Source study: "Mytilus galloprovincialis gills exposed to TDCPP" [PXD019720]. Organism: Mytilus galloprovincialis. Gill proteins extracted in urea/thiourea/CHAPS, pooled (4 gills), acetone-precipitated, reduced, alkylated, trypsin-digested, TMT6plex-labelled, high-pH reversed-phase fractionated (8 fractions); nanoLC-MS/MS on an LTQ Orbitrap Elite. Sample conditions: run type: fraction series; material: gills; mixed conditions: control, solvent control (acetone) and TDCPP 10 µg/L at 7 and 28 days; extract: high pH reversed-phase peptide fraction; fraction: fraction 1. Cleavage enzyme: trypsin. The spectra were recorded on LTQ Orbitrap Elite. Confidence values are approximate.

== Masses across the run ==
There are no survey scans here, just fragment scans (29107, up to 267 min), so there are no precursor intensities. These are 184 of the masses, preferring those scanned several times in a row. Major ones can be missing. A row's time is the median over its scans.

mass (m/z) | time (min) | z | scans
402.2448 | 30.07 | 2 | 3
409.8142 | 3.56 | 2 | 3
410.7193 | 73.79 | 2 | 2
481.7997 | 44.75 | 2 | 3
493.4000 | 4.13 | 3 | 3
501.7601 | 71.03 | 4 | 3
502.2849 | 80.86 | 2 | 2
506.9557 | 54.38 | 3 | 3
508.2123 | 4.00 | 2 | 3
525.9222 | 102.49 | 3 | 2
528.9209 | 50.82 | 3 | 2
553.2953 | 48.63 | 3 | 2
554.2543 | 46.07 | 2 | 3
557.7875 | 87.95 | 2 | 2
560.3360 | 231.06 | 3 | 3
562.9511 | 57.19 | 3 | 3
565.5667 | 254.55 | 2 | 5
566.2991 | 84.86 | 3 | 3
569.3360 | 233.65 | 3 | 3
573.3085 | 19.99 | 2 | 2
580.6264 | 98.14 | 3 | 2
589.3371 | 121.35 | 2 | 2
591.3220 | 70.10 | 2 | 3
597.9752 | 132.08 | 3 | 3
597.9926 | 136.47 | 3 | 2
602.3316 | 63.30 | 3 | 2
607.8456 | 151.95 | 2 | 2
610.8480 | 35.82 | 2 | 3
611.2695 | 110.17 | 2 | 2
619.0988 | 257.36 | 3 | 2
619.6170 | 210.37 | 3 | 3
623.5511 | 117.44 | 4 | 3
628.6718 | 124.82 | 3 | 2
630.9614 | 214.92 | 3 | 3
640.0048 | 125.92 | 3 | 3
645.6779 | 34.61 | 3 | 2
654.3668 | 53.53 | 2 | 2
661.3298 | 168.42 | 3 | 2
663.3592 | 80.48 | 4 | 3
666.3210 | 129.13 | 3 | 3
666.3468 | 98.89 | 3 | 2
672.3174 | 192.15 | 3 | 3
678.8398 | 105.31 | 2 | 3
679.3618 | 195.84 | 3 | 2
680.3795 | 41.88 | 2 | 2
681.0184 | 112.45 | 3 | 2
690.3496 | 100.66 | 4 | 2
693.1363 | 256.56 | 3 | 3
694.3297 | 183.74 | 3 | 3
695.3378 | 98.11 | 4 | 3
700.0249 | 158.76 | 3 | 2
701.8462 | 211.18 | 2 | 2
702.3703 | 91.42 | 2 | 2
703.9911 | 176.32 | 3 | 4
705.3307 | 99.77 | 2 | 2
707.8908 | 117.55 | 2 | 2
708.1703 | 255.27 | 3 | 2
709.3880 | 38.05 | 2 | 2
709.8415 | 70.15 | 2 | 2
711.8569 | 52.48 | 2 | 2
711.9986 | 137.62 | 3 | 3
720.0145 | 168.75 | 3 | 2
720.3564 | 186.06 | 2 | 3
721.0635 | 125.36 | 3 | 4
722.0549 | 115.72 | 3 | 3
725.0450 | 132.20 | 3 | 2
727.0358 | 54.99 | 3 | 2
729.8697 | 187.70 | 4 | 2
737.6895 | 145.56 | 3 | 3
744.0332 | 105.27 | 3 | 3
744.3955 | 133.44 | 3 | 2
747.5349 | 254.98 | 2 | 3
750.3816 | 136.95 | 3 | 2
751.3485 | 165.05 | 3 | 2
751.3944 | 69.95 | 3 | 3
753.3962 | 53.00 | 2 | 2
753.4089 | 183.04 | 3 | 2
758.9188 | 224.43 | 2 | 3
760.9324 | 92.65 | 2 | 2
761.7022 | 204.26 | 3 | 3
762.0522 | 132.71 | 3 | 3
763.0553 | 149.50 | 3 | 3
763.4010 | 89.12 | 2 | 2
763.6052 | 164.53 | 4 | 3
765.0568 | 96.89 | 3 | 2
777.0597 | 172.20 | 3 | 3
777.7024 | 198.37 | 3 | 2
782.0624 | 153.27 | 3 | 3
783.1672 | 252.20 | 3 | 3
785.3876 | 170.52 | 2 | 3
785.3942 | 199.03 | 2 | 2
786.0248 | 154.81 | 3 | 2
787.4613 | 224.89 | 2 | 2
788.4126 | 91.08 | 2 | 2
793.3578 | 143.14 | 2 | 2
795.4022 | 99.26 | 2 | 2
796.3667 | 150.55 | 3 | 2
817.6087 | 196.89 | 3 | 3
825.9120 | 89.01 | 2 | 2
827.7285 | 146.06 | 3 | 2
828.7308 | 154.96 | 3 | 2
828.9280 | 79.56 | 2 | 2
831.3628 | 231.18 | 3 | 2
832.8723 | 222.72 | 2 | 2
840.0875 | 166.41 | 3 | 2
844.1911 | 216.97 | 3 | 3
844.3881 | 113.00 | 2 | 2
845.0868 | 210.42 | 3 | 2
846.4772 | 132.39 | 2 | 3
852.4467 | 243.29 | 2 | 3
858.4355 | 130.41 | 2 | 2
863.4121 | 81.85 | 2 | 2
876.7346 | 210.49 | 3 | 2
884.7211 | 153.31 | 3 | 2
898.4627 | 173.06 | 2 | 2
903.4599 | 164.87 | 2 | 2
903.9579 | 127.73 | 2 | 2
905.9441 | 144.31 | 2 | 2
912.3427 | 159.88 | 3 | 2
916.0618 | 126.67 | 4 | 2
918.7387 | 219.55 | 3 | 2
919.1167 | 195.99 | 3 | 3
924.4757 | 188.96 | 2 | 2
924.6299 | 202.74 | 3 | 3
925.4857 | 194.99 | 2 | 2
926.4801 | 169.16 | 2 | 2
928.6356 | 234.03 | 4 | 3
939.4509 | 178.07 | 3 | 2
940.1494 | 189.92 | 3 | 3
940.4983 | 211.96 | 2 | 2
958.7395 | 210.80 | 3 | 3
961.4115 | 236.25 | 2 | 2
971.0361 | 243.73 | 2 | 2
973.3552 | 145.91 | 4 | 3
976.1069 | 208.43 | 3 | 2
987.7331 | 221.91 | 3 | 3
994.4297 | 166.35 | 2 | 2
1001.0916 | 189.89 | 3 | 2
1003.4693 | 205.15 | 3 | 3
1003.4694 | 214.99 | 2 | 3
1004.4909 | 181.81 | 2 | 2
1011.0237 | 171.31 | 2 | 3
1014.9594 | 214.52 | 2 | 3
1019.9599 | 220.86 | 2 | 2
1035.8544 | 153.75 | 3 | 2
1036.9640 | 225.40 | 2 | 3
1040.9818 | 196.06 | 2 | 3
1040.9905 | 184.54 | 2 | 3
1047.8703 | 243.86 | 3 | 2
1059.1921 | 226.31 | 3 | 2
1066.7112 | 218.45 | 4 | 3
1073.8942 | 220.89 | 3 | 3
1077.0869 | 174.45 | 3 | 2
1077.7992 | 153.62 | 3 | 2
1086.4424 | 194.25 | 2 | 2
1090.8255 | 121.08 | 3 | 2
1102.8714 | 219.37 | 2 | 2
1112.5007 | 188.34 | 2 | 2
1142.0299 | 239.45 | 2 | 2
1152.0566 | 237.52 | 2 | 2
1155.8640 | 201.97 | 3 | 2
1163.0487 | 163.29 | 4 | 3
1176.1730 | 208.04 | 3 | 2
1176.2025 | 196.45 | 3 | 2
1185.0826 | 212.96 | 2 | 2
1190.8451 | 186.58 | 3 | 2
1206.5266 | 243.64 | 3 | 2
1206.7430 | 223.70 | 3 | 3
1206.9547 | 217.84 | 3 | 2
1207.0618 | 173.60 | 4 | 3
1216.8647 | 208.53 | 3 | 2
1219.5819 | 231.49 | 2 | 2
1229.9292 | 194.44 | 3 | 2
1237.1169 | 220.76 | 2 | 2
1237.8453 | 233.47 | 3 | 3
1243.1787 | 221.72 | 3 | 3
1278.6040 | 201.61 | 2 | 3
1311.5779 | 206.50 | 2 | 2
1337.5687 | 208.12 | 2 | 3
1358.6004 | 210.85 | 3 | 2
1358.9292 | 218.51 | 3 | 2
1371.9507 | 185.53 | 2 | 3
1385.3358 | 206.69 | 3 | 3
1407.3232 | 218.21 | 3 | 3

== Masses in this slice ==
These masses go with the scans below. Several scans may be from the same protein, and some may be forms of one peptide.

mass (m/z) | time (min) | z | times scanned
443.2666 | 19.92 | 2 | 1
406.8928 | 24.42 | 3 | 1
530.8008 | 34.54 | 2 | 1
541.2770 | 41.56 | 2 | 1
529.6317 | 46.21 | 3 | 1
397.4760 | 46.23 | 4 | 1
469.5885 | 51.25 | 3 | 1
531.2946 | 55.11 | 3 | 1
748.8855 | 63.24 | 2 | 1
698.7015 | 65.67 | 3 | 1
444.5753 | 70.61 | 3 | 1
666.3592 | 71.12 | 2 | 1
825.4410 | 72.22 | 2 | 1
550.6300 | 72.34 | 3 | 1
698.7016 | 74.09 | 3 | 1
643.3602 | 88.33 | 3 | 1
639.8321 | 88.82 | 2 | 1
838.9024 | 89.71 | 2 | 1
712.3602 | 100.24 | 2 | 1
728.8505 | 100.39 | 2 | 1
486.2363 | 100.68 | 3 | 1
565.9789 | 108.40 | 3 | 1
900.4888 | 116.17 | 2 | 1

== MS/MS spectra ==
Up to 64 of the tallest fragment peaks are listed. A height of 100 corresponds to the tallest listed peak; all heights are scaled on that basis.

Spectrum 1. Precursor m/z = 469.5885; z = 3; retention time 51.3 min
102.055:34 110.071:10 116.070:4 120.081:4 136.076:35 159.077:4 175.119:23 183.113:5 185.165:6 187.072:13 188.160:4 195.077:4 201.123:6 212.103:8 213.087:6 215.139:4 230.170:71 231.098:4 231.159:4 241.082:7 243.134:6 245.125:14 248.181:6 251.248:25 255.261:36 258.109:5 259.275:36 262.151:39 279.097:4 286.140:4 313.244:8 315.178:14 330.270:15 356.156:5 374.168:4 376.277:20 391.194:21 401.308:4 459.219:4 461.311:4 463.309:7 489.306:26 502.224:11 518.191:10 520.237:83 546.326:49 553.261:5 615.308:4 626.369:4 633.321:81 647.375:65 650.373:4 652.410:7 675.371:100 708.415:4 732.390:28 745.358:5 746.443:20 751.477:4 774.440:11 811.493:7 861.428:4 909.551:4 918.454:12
Peak labels:
  102.06 imm. E
  159.08 int GE-28
  175.12 y1
  187.07 int GE
  215.14 int IE-28
  230.17 intact tag
  243.13 int IE
  245.13 y2-17
  262.15 y2
  286.14 int GEV
  330.27 a1
  374.17 y3-17
  391.19 y3
  461.31 a2
  489.31 b2
  502.22 y4-18
  520.24 y4
  546.33 b3
  615.31 y5-18
  633.32 y5
  647.38 a4
  675.37 b4
  732.39 y6
  746.44 a5
  774.44 b5
  861.43 y7
  918.45 y8
Potential peptides: {"K(+229.16)MGEVIEESR": "99%"}

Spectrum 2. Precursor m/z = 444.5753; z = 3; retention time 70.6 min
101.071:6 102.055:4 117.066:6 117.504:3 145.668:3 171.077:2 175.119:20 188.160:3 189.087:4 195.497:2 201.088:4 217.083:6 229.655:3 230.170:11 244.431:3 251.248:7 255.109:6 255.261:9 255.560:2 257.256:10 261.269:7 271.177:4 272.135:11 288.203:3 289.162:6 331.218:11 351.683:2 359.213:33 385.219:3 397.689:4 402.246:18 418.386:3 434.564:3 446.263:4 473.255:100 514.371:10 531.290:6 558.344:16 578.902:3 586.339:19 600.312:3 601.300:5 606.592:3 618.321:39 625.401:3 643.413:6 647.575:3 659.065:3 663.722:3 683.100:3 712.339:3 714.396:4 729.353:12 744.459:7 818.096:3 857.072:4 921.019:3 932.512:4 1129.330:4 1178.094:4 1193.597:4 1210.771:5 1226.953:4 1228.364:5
Peak labels:
  101.07 imm. Q
  102.06 imm. E
  175.12 y1
  189.09 int SE-28
  217.08 int SE
  230.17 intact tag
  272.14 y2-17
  289.16 y2
  331.22 a1
  359.21 b1
  385.22 y3-17
  402.25 y3
  473.26 b2
  531.29 y4
  558.34 a3
  586.34 b3
  600.31 y5-18
  601.30 y5-17
  618.32 y5
  714.40 b4
  729.35 y6-17
Potential peptides: {"(+229.16)-ENLQSEINR": "99%"}

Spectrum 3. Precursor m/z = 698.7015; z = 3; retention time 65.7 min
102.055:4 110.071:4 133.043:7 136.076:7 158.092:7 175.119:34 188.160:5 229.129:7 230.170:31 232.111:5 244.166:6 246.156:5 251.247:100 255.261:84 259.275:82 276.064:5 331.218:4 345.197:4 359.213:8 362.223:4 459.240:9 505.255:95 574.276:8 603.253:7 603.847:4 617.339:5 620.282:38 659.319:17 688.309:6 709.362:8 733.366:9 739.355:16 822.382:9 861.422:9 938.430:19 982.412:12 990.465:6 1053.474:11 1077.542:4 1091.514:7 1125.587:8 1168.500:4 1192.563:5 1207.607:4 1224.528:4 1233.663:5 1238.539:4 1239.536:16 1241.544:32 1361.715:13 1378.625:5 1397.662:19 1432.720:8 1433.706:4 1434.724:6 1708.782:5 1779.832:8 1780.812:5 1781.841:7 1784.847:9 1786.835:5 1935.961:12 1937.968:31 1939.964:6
Peak labels:
  102.06 imm. E
  133.04 imm. C(cam)
  158.09 y1-17
  175.12 y1
  229.13 y2-17
  230.17 intact tag
  246.16 y2
  331.22 a1
  359.21 b1
  505.26 y4
  603.25 y5-17
  617.34 b7(2+)
  620.28 y5
  733.37 y6
  861.42 y7
  990.47 y8
  1091.51 y9
  1192.56 y10
  1233.66 b7
  1378.63 y12
Potential peptides: {"(+229.16)-EK(+229.16)GETTEQLN(+0.98)C(+57.02)VAR": "99%"}

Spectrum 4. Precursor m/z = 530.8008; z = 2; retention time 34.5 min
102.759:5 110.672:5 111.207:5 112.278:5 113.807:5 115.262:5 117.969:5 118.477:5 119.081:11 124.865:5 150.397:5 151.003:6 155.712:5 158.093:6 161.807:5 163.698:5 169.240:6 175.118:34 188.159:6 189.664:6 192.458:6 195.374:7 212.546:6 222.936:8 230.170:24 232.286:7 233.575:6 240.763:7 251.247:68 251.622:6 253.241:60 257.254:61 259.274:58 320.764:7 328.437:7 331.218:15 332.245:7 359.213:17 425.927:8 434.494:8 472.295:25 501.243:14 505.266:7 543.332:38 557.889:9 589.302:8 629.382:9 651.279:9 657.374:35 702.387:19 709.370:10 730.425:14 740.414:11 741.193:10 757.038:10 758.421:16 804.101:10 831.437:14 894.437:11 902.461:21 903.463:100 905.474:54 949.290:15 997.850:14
Peak labels:
  158.09 y1-17
  175.12 y1
  230.17 intact tag
  331.22 a1
  359.21 b1
  472.30 b2
  501.24 y4-17
  543.33 b3
  589.30 y5
  629.38 a4
  657.37 b4
  702.39 y6
  730.43 a5
  740.41 b5-18
  758.42 b5
Potential peptides: {"(+229.16)-ELANTQR": "98%"}

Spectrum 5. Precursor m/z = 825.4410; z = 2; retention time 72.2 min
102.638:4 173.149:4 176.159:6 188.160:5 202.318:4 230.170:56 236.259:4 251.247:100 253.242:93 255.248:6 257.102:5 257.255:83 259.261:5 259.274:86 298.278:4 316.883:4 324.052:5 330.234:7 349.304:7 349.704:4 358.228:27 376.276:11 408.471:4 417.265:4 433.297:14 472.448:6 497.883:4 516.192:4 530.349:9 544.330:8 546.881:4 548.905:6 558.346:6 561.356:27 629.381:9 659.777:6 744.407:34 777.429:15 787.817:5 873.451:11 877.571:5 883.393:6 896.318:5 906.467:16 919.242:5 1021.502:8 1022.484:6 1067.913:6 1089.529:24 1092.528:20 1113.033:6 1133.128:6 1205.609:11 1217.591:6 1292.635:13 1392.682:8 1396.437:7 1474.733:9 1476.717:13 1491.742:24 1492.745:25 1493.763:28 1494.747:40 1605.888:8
Peak labels:
  230.17 intact tag
  330.23 a1
  358.23 b1
  376.28 y1
  417.27 a2
  433.30 y2
  530.35 a3
  544.33 y3-17
  558.35 b3
  561.36 y3
  629.38 b4
  744.41 b5
  777.43 y5
  873.45 b6
  906.47 y6
  1021.50 y7
  1089.53 b8
  1092.53 y8
  1205.61 y9
  1217.59 b9
  1292.64 y10
Potential peptides: {"(+229.16)-QSIADETDQGK(+229.16)": "99%"}

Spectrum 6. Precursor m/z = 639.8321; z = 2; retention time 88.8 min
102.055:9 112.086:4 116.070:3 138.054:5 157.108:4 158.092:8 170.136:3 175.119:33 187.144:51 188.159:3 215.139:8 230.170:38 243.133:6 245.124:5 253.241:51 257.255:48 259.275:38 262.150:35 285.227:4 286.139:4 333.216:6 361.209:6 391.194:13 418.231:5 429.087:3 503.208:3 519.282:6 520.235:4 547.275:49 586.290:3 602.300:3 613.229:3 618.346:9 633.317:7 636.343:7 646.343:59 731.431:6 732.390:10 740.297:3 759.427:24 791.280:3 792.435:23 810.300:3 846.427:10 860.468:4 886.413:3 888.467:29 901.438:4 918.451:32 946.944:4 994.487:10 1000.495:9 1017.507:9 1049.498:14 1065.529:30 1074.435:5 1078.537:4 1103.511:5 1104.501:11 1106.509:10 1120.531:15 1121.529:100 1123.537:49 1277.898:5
Compared with scan 1, this peptide measures about 128.09 Da lighter. Recurring here: scan 1's y1, y2, y3, y4, y5, y6 and y8. Shifted by that mass: scan 1's b2 to 361.21 (b1 here), b3 to 418.23 (b2 here), b4 to 547.28 (b3 here), b5 to 646.34 (b4 here).
Peak labels:
  102.06 imm. E
  112.09 imm. R-17
  157.11 y1-18
  158.09 y1-17
  175.12 y1
  230.17 intact tag
  245.12 y2-17
  262.15 y2
  286.14 int GEV
  333.22 a1
  361.21 b1
  391.19 y3
  418.23 b2
  503.21 y4-17
  519.28 a3
  520.24 y4
  547.28 b3
  618.35 a4
  633.32 y5
  646.34 b4
  731.43 a5
  732.39 y6
  759.43 b5
  860.47 a6
  888.47 b6
  918.45 y8
  1017.51 b7
Potential peptides: {"(+229.16)-MGEVIEESR": "99%"}

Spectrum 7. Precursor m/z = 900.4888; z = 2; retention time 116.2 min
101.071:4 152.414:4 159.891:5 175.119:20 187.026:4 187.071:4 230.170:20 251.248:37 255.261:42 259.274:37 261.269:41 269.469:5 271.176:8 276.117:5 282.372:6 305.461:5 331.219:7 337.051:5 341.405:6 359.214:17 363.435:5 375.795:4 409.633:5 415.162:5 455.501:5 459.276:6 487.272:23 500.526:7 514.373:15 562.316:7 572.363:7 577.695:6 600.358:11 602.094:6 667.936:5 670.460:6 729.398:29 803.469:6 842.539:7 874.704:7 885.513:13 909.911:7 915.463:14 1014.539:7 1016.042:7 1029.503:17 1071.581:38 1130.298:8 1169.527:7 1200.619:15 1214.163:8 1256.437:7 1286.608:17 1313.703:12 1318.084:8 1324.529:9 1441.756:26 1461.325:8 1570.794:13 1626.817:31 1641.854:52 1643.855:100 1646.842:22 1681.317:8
Peak labels:
  101.07 imm. Q
  175.12 y1
  230.17 intact tag
  271.18 y2-17
  331.22 a1
  359.21 b1
  459.28 a2
  487.27 b2
  514.37 y4
  572.36 a3
  600.36 b3
  729.40 b4
  885.51 y7
  915.46 b6
  1029.50 b7
  1071.58 y9
  1200.62 y10
  1286.61 b9
  1313.70 y11
  1441.76 y12
Potential peptides: {"(+229.16)-EQLEGENQELIIR": "99%"}

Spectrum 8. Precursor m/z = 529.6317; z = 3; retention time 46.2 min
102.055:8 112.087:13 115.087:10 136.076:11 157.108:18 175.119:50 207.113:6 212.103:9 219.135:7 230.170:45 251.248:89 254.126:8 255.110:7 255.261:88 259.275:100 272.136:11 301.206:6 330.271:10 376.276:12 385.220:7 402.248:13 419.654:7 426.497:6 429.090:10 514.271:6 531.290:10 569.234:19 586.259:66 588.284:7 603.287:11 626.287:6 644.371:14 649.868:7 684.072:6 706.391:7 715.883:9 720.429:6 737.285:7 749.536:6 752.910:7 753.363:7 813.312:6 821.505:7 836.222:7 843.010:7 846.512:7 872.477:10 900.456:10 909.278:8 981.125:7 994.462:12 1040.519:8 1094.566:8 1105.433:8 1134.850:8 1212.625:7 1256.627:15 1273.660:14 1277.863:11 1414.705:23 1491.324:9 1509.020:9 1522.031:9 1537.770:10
Peak labels:
  102.06 imm. E
  112.09 imm. R-17
  157.11 y1-18
  175.12 y1
  230.17 intact tag
  254.13 b2-17
  272.14 y2-17
  385.22 y3-17
  402.25 y3
  531.29 y4
  569.23 b5-17
  586.26 b5
  644.37 y5
  649.87 b9(2+)
Potential peptides: {"RNEADK(+229.16)IELNR": "99%"}

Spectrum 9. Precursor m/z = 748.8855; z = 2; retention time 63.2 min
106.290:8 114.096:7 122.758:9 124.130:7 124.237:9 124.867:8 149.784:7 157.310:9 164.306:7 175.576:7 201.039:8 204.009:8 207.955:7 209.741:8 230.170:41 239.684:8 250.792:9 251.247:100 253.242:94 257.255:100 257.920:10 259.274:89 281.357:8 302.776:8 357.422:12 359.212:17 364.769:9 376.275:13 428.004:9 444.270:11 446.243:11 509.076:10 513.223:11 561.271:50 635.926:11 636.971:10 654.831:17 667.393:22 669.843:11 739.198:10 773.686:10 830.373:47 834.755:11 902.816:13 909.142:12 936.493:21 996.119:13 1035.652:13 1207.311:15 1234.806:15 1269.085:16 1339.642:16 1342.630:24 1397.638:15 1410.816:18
Peak labels:
  230.17 intact tag
  359.21 b1
  376.28 y1
  446.24 b2
  561.27 b3
  667.39 y3
  830.37 b6
  936.49 y6
Potential peptides: {"(+229.16)-ESDGPDYQK(+229.16)": "95%"}

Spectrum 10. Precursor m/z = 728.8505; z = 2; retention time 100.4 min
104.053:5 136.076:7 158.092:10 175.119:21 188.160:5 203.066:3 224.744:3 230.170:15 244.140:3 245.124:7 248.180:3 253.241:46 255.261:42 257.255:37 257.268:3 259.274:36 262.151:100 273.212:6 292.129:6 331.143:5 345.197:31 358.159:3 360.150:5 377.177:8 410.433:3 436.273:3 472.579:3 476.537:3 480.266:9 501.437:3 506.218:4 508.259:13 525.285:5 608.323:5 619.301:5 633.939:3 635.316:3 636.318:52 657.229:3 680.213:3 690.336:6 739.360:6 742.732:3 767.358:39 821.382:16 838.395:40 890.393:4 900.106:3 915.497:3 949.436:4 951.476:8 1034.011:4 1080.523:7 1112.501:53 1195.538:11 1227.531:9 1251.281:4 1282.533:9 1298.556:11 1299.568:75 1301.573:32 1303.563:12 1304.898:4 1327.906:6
Peak labels:
  104.05 imm. M
  136.08 imm. Y
  158.09 y1-17
  175.12 y1
  203.07 int DS
  230.17 intact tag
  244.14 y2-18
  245.12 y2-17
  262.15 y2
  292.13 int YQ
  331.14 int QMA
  345.20 b1
  358.16 int LED
  360.15 y3-17
  377.18 y3
  480.27 a2
  506.22 y4
  508.26 b2
  608.32 a3
  619.30 y5
  636.32 b3
  690.34 y6
  739.36 a4
  767.36 b4
  821.38 y7
  838.40 b5
  949.44 y8
  951.48 b6
  1080.52 b7
  1112.50 y9
  1195.54 b8
Potential peptides: {"(+229.16)-DYQMALEDSR": "99%"}

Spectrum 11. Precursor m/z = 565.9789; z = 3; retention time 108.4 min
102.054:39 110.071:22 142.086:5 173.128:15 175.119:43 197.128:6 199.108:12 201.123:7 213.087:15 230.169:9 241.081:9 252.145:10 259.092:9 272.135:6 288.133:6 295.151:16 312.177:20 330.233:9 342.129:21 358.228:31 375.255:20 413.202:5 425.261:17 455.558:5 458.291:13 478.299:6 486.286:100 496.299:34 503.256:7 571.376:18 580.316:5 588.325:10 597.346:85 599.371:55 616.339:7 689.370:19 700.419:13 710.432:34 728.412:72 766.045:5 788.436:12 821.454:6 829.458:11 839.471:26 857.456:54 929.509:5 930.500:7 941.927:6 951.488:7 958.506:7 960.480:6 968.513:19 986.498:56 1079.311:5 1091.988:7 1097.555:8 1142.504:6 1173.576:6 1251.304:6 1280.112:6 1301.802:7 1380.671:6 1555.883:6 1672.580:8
Peak labels:
  102.05 imm. E
  110.07 imm. H
  175.12 y1
  230.17 intact tag
  241.08 int EE-18
  259.09 int EE
  295.15 y2-17
  312.18 y2
  330.23 a1
  358.23 b1
  425.26 y3
  458.29 a2
  486.29 b2
  496.30 y4
  571.38 a3
  580.32 y5-17
  597.35 y5
  599.37 b3
  700.42 a4
  710.43 y6
  728.41 b4
  821.45 y7-18
  829.46 a5
  839.47 y7
  857.46 b5
  951.49 y8-17
  958.51 a6
  968.51 y8
  986.50 b6
  1097.56 y9
Potential peptides: {"(+229.16)-QQLEEEITAIHR": "99%"}

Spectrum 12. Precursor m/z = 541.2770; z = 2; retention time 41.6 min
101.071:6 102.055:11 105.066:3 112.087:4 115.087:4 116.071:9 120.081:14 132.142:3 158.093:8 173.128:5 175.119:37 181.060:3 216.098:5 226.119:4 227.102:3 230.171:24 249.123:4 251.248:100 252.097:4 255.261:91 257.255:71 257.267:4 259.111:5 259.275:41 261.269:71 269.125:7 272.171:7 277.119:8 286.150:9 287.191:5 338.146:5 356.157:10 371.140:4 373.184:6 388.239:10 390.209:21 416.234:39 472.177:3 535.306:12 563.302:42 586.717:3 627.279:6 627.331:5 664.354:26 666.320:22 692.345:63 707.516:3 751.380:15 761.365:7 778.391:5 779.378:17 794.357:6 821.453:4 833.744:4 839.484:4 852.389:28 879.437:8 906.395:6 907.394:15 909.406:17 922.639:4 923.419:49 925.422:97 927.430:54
Peak labels:
  101.07 imm. Q
  102.06 imm. E
  112.09 imm. R-17
  120.08 imm. F
  158.09 y1-17
  175.12 y1
  230.17 intact tag
  286.15 y2-17
  287.19 b1
  373.18 y3-17
  388.24 a2
  390.21 y3
  416.23 b2
  535.31 a3
  563.30 b3
  664.35 a4
  666.32 y5
  692.35 b4
  751.38 a5
  761.37 b5-18
  779.38 b5
Potential peptides: {"(+229.16)-GEFESQR": "95%"}

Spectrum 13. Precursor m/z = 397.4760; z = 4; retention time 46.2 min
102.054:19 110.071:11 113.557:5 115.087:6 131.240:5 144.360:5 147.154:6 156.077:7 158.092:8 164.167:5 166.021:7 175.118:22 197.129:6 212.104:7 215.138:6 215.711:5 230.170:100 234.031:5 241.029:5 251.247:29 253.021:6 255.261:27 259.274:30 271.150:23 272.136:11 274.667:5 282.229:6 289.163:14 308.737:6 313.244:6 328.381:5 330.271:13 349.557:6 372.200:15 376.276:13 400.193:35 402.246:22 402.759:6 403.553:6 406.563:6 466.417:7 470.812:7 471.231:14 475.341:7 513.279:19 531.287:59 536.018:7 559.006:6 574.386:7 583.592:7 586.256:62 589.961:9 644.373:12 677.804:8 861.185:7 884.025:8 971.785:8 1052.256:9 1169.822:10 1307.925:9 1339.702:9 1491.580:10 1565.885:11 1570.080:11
Same neutral mass as scan 8, in a different charge state and at about the same time. Shared peaks include scan 8's b5, y1, y3, y4 and y5.
Peak labels:
  102.05 imm. E
  158.09 y1-17
  175.12 y1
  230.17 intact tag
  271.15 b2
  272.14 y2-17
  289.16 y2
  372.20 a3
  400.19 b3
  402.25 y3
  471.23 b4
  513.28 y4-18
  531.29 y4
  586.26 b5
  644.37 y5
Potential peptides: {"RNEADK(+229.16)IELNR": "99%"}

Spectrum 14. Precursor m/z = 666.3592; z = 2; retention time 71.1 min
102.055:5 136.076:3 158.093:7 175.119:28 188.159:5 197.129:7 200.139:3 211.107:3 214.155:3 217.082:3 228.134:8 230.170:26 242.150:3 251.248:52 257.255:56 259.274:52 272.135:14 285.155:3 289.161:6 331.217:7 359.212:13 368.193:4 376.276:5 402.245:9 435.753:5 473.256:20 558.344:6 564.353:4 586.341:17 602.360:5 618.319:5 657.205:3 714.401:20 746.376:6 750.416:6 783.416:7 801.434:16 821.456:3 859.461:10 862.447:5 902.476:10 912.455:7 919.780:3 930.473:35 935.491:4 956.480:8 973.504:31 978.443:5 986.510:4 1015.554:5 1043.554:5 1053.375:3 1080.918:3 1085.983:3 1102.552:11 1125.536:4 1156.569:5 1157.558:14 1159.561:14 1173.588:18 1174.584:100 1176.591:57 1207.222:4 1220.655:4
The same neutral mass as scan 2, at another charge. The peaks in common include that scan's b1, b2, b3, b4, y1, y2, y3 and y5.
Peak labels:
  102.06 imm. E
  158.09 y1-17
  175.12 y1
  230.17 intact tag
  272.14 y2-17
  289.16 y2
  331.22 a1
  359.21 b1
  402.25 y3
  473.26 b2
  558.34 a3
  586.34 b3
  618.32 y5
  714.40 b4
  746.38 y6
  783.42 b5-18
  801.43 b5
  859.46 y7
  902.48 a6
  912.46 b6-18
  930.47 b6
  956.48 y8-17
  973.50 y8
  1015.55 a7
  1043.55 b7
Potential peptides: {"(+229.16)-ENLQSEINR": "99%"}

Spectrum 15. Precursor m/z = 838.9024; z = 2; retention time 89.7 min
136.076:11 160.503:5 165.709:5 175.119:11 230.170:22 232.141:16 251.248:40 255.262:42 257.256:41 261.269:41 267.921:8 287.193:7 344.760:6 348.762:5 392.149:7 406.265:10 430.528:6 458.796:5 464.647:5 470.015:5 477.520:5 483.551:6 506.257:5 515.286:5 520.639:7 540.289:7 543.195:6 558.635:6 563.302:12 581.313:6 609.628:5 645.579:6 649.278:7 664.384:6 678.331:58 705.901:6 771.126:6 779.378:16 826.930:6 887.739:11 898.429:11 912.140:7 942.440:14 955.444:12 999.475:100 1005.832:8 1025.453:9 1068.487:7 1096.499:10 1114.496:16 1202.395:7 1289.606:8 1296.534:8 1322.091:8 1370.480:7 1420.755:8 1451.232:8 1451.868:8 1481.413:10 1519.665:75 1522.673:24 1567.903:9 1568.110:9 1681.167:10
Peak labels:
  136.08 imm. Y
  175.12 y1
  230.17 intact tag
  232.14 y2
  287.19 b1
  392.15 int FEN(+0.98)
  406.27 a2
  563.30 b3
  678.33 b4
  779.38 b5
  898.43 y8
  942.44 b6
  999.48 y9
  1114.50 y10
Potential peptides: {"(+229.16)-GFEN(+0.98)TYATTTEGR": "99%"}

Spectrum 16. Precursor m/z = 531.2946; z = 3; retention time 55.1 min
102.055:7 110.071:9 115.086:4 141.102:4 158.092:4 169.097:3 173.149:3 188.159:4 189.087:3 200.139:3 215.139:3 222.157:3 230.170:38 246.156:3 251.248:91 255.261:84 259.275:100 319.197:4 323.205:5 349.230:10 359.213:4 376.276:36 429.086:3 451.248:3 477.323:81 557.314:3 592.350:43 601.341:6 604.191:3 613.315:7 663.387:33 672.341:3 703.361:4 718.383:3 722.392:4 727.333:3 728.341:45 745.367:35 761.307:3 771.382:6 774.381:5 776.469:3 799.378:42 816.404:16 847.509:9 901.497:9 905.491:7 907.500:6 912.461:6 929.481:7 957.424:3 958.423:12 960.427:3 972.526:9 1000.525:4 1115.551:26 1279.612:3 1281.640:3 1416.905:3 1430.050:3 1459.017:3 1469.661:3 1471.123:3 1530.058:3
Peak labels:
  102.06 imm. E
  230.17 intact tag
  359.21 b1
  376.28 y1
  477.32 y2
  592.35 y3
  613.32 b3-17
  663.39 y4
  728.34 b4-17
  745.37 b4
  776.47 y5
  799.38 b5-17
  816.40 b5
  847.51 y6
  901.50 a6
  912.46 b6-17
  929.48 b6
  972.53 a7
  1000.53 b7
  1115.55 b8
Potential peptides: {"(+229.16)-ERDDALAN(+0.98)TK(+229.16)": "99%"}

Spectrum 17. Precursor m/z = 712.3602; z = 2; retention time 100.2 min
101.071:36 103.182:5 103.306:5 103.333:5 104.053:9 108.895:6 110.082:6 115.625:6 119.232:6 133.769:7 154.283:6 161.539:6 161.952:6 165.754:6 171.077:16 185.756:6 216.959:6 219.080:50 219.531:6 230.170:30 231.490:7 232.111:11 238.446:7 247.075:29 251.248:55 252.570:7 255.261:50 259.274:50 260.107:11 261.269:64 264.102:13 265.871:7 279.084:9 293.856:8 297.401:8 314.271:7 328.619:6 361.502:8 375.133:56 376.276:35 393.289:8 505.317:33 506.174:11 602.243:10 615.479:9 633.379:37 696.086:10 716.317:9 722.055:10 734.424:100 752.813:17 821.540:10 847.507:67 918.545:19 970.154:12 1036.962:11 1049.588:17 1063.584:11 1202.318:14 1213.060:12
Peak labels:
  101.07 imm. Q
  104.05 imm. M
  219.08 a2
  230.17 intact tag
  232.11 int MQ-28
  247.08 b2
  260.11 int MQ
  375.13 b3
  376.28 y1
  505.32 y2
  506.17 b4
  633.38 y3
  734.42 y4
  847.51 y5
  918.55 y6
  1049.59 y7
Potential peptides: {"DMQMAITQEK(+229.16)": "99%"}

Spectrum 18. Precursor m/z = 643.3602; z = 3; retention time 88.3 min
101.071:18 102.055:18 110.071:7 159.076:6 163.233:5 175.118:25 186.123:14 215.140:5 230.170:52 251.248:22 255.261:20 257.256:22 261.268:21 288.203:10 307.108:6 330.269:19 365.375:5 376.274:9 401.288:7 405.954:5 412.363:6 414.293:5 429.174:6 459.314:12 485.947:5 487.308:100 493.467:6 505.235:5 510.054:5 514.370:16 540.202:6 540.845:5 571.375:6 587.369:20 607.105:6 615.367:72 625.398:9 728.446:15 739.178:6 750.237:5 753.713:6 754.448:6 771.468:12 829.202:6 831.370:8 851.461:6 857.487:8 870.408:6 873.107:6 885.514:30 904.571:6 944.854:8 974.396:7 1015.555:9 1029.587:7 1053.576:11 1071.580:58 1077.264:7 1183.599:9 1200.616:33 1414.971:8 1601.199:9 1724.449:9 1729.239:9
Relative to scan 7, the neutral mass is about 128.10 Da heavier. Recurring here: scan 7's y1, y4, y7, y9 and y10. Moved by the same mass: scan 7's b1 to 487.31 (b2 here), b2 to 615.37 (b3 here), b3 to 728.45 (b4 here), b4 to 857.49 (b5 here).
Peak labels:
  101.07 imm. Q
  102.06 imm. E
  175.12 y1
  230.17 intact tag
  288.20 y2
  330.27 a1
  401.29 y3
  429.17 int GENQ
  459.31 a2
  487.31 b2
  514.37 y4
  587.37 a3
  615.37 b3
  625.40 y5-18
  728.45 b4
  754.45 y6-17
  771.47 y6
  857.49 b5
  885.51 y7
  1053.58 y9-18
  1071.58 y9
  1183.60 y10-17
  1200.62 y10
Potential peptides: {"K(+229.16)EQLEGENQELIIR": "99%"}

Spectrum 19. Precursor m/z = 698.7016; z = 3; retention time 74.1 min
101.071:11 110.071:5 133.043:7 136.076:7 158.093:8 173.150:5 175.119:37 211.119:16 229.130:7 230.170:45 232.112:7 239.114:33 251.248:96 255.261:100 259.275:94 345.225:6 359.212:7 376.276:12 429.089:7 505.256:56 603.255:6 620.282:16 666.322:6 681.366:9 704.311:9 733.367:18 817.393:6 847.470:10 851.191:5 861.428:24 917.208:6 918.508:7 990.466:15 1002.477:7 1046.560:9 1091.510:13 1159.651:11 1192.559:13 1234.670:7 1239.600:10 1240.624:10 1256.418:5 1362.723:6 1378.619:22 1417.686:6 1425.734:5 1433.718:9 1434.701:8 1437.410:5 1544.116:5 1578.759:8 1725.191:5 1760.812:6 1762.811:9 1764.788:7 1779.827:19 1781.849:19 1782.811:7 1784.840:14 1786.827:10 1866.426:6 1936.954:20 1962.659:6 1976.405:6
Same precursor as scan 3, but 8 min later. Recurring here: that scan's y4, y5, y6, y7, y8, y9, y10 and y12.
Peak labels:
  101.07 imm. Q
  133.04 imm. C(cam)
  158.09 y1-17
  175.12 y1
  229.13 y2-17
  230.17 intact tag
  345.23 y3
  359.21 b1
  505.26 y4
  603.26 y5-17
  620.28 y5
  681.37 b8(2+)
  733.37 y6
  861.43 y7
  990.47 y8
  1091.51 y9
  1192.56 y10
  1378.62 y12
Potential peptides: {"(+229.16)-EK(+229.16)GETTEQLN(+0.98)C(+57.02)VAR": "99%"}

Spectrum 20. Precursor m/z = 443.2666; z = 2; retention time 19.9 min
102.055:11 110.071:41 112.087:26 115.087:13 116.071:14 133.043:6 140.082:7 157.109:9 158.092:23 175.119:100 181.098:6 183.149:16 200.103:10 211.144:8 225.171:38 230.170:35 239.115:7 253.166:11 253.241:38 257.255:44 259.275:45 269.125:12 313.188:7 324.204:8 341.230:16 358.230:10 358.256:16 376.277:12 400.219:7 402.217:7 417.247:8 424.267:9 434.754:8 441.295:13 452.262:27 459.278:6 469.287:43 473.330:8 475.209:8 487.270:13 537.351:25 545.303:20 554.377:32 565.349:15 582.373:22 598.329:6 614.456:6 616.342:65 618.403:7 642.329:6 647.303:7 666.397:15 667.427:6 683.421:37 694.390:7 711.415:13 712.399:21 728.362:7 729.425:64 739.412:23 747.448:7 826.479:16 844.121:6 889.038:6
Peak labels:
  102.06 imm. E
  112.09 imm. R-17
  157.11 y1-18
  158.09 y1-17
  175.12 y1
  200.10 int AQ
  253.17 b2-17
  313.19 int LAQ
  324.20 b3-17
  341.23 b3
  400.22 y3-17
  417.25 y3
  434.75 precursor-17(2+)
  441.30 a4
  452.26 b4-17
  469.29 b4
  545.30 y4
  554.38 a5
  565.35 b5-17
  582.37 b5
  598.33 y5-18
  616.34 y5
  683.42 a6
  694.39 b6-17
  711.42 b6
  712.40 y6-17
  729.43 y6
Potential peptides: {"RLAQLER": "99%"}

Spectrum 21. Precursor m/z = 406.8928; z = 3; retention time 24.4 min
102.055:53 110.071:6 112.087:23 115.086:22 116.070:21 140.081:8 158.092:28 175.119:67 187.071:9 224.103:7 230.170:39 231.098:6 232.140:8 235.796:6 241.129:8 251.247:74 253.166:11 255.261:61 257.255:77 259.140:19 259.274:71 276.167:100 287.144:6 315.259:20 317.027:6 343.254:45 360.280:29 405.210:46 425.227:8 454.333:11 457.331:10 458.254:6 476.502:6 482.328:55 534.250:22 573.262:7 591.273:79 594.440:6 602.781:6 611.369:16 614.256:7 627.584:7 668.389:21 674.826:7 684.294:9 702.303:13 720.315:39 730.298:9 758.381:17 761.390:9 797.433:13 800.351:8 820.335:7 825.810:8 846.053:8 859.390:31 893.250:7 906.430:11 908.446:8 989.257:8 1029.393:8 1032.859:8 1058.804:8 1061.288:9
Peak labels:
  102.06 imm. E
  112.09 imm. R-17
  158.09 y1-17
  175.12 y1
  187.07 int EG
  230.17 intact tag
  231.10 int ET
  259.14 y2-17
  276.17 y2
  315.26 a1
  343.25 b1
  405.21 y3
  482.33 b2-17
  534.25 y4
  573.26 y5-18
  591.27 y5
  611.37 b3-17
  668.39 b4-17
  702.30 y6-18
  720.32 y6
  797.43 b5-17
  859.39 y7-17
Potential peptides: {"(+229.16)-IREGEETR": "99%"}

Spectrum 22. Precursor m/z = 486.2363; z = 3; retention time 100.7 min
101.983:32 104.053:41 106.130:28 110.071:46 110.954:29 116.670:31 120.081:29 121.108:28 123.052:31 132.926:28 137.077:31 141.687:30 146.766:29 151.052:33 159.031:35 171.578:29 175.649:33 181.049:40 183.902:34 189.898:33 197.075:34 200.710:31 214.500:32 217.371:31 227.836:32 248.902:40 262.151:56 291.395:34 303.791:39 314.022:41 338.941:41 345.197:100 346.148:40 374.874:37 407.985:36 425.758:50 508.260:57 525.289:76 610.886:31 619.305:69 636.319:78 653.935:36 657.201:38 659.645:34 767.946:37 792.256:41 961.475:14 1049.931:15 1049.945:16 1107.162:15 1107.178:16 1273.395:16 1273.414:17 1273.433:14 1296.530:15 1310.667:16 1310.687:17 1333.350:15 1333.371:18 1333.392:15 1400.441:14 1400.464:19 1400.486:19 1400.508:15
Same neutral mass as scan 10, at another charge and at about the same time. Shared peaks include that scan's b1, b2, b3, y2 and y5.
Peak labels:
  104.05 imm. M
  262.15 y2
  345.20 b1
  508.26 b2
  619.31 y5
  636.32 b3
Potential peptides: {"(+229.16)-DYQMALEDSR": "95%"}

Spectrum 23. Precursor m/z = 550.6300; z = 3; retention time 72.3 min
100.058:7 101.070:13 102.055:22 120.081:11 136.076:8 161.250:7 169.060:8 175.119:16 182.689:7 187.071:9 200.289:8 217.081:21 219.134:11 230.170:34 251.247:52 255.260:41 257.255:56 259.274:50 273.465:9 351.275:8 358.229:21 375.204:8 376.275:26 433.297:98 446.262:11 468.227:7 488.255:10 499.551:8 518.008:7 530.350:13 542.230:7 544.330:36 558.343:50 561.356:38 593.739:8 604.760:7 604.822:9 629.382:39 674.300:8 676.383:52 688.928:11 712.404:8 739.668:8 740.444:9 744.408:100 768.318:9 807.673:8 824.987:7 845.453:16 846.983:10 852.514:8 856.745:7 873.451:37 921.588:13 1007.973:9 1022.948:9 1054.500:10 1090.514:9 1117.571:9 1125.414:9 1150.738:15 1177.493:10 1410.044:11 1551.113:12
The same neutral mass as scan 5, at another charge and at about the same time. Recurring here: that scan's b1, b3, b4, b5, b6, y1, y2 and y3.
Peak labels:
  101.07 imm. Q
  102.06 imm. E
  187.07 int AD
  217.08 int TD
  230.17 intact tag
  358.23 b1
  376.28 y1
  433.30 y2
  530.35 a3
  544.33 y3-17
  558.34 b3
  561.36 y3
  629.38 b4
  676.38 y4
  744.41 b5
  845.45 a6
  873.45 b6
Potential peptides: {"(+229.16)-QSIADETDQGK(+229.16)": "99%"}

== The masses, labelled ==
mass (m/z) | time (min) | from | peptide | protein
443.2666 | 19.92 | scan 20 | RLAQLER | Rootletin (A0A8B6DTX0)
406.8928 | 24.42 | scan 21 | (+229.16)-IREGEETR | Rootletin (A0A8B6DTX0)
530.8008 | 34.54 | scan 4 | (+229.16)-ELANTQR | Rootletin (A0A8B6DTX0)
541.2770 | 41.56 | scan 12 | (+229.16)-GEFESQR | Rootletin (A0A8B6DTX0)
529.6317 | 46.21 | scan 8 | RNEADK(+229.16)IELNR | Rootletin (A0A8B6DTX0)
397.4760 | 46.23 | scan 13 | RNEADK(+229.16)IELNR | Rootletin (A0A8B6DTX0)
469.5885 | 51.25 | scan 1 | K(+229.16)MGEVIEESR | Rootletin (A0A8B6DTX0)
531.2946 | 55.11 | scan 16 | (+229.16)-ERDDALAN(+0.98)TK(+229.16) | Rootletin (A0A8B6DTX0)
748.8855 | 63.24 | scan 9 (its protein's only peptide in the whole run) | (+229.16)-ESDGPDYQK(+229.16) | IQ motif and ankyrin repeat domain-containing protein (A0A8B6H684) (rests on one peptide)
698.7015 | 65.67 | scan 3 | (+229.16)-EK(+229.16)GETTEQLN(+0.98)C(+57.02)VAR | Rootletin (A0A8B6DTX0)
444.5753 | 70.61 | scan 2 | (+229.16)-ENLQSEINR | Rootletin (A0A8B6DTX0)
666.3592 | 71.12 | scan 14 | (+229.16)-ENLQSEINR | Rootletin (A0A8B6DTX0)
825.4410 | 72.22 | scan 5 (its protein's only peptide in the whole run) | (+229.16)-QSIADETDQGK(+229.16) | Adenylate kinase (A0A8B6H7L7) (rests on one peptide)
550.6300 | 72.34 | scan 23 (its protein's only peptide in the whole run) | (+229.16)-QSIADETDQGK(+229.16) | Adenylate kinase (A0A8B6H7L7) (rests on one peptide)
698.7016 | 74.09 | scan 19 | (+229.16)-EK(+229.16)GETTEQLN(+0.98)C(+57.02)VAR | Rootletin (A0A8B6DTX0)
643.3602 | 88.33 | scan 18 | K(+229.16)EQLEGENQELIIR | Rootletin (A0A8B6DTX0)
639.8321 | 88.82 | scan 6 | (+229.16)-MGEVIEESR | Rootletin (A0A8B6DTX0)
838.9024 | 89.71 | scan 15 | (+229.16)-GFEN(+0.98)TYATTTEGR | Rootletin (A0A8B6DTX0)
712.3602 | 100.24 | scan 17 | DMQMAITQEK(+229.16) | Rootletin (A0A8B6DTX0)
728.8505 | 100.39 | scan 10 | (+229.16)-DYQMALEDSR | Rootletin (A0A8B6DTX0)
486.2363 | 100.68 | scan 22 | (+229.16)-DYQMALEDSR | Rootletin (A0A8B6DTX0)
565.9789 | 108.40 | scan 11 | (+229.16)-QQLEEEITAIHR | Rootletin (A0A8B6DTX0)
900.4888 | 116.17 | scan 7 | (+229.16)-EQLEGENQELIIR | Rootletin (A0A8B6DTX0)

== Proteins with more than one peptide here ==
- Scans 1, 2, 3, 4, 6, 7, 8, 10, 11, 12, 13, 14, 15, 16, 17, 18, 19, 20, 21 and 22: 16 peptides of Rootletin (MGAL_10B030738, A0A8B6DTX0). These scans cover residues 855-880, 966-979, 981-989, 1011-1027, 1046-1052, 1223-1230, 1267-1277, 1383-1399, 1404-1413, 1514-1526 and 1584-1593 of its 1630 residues.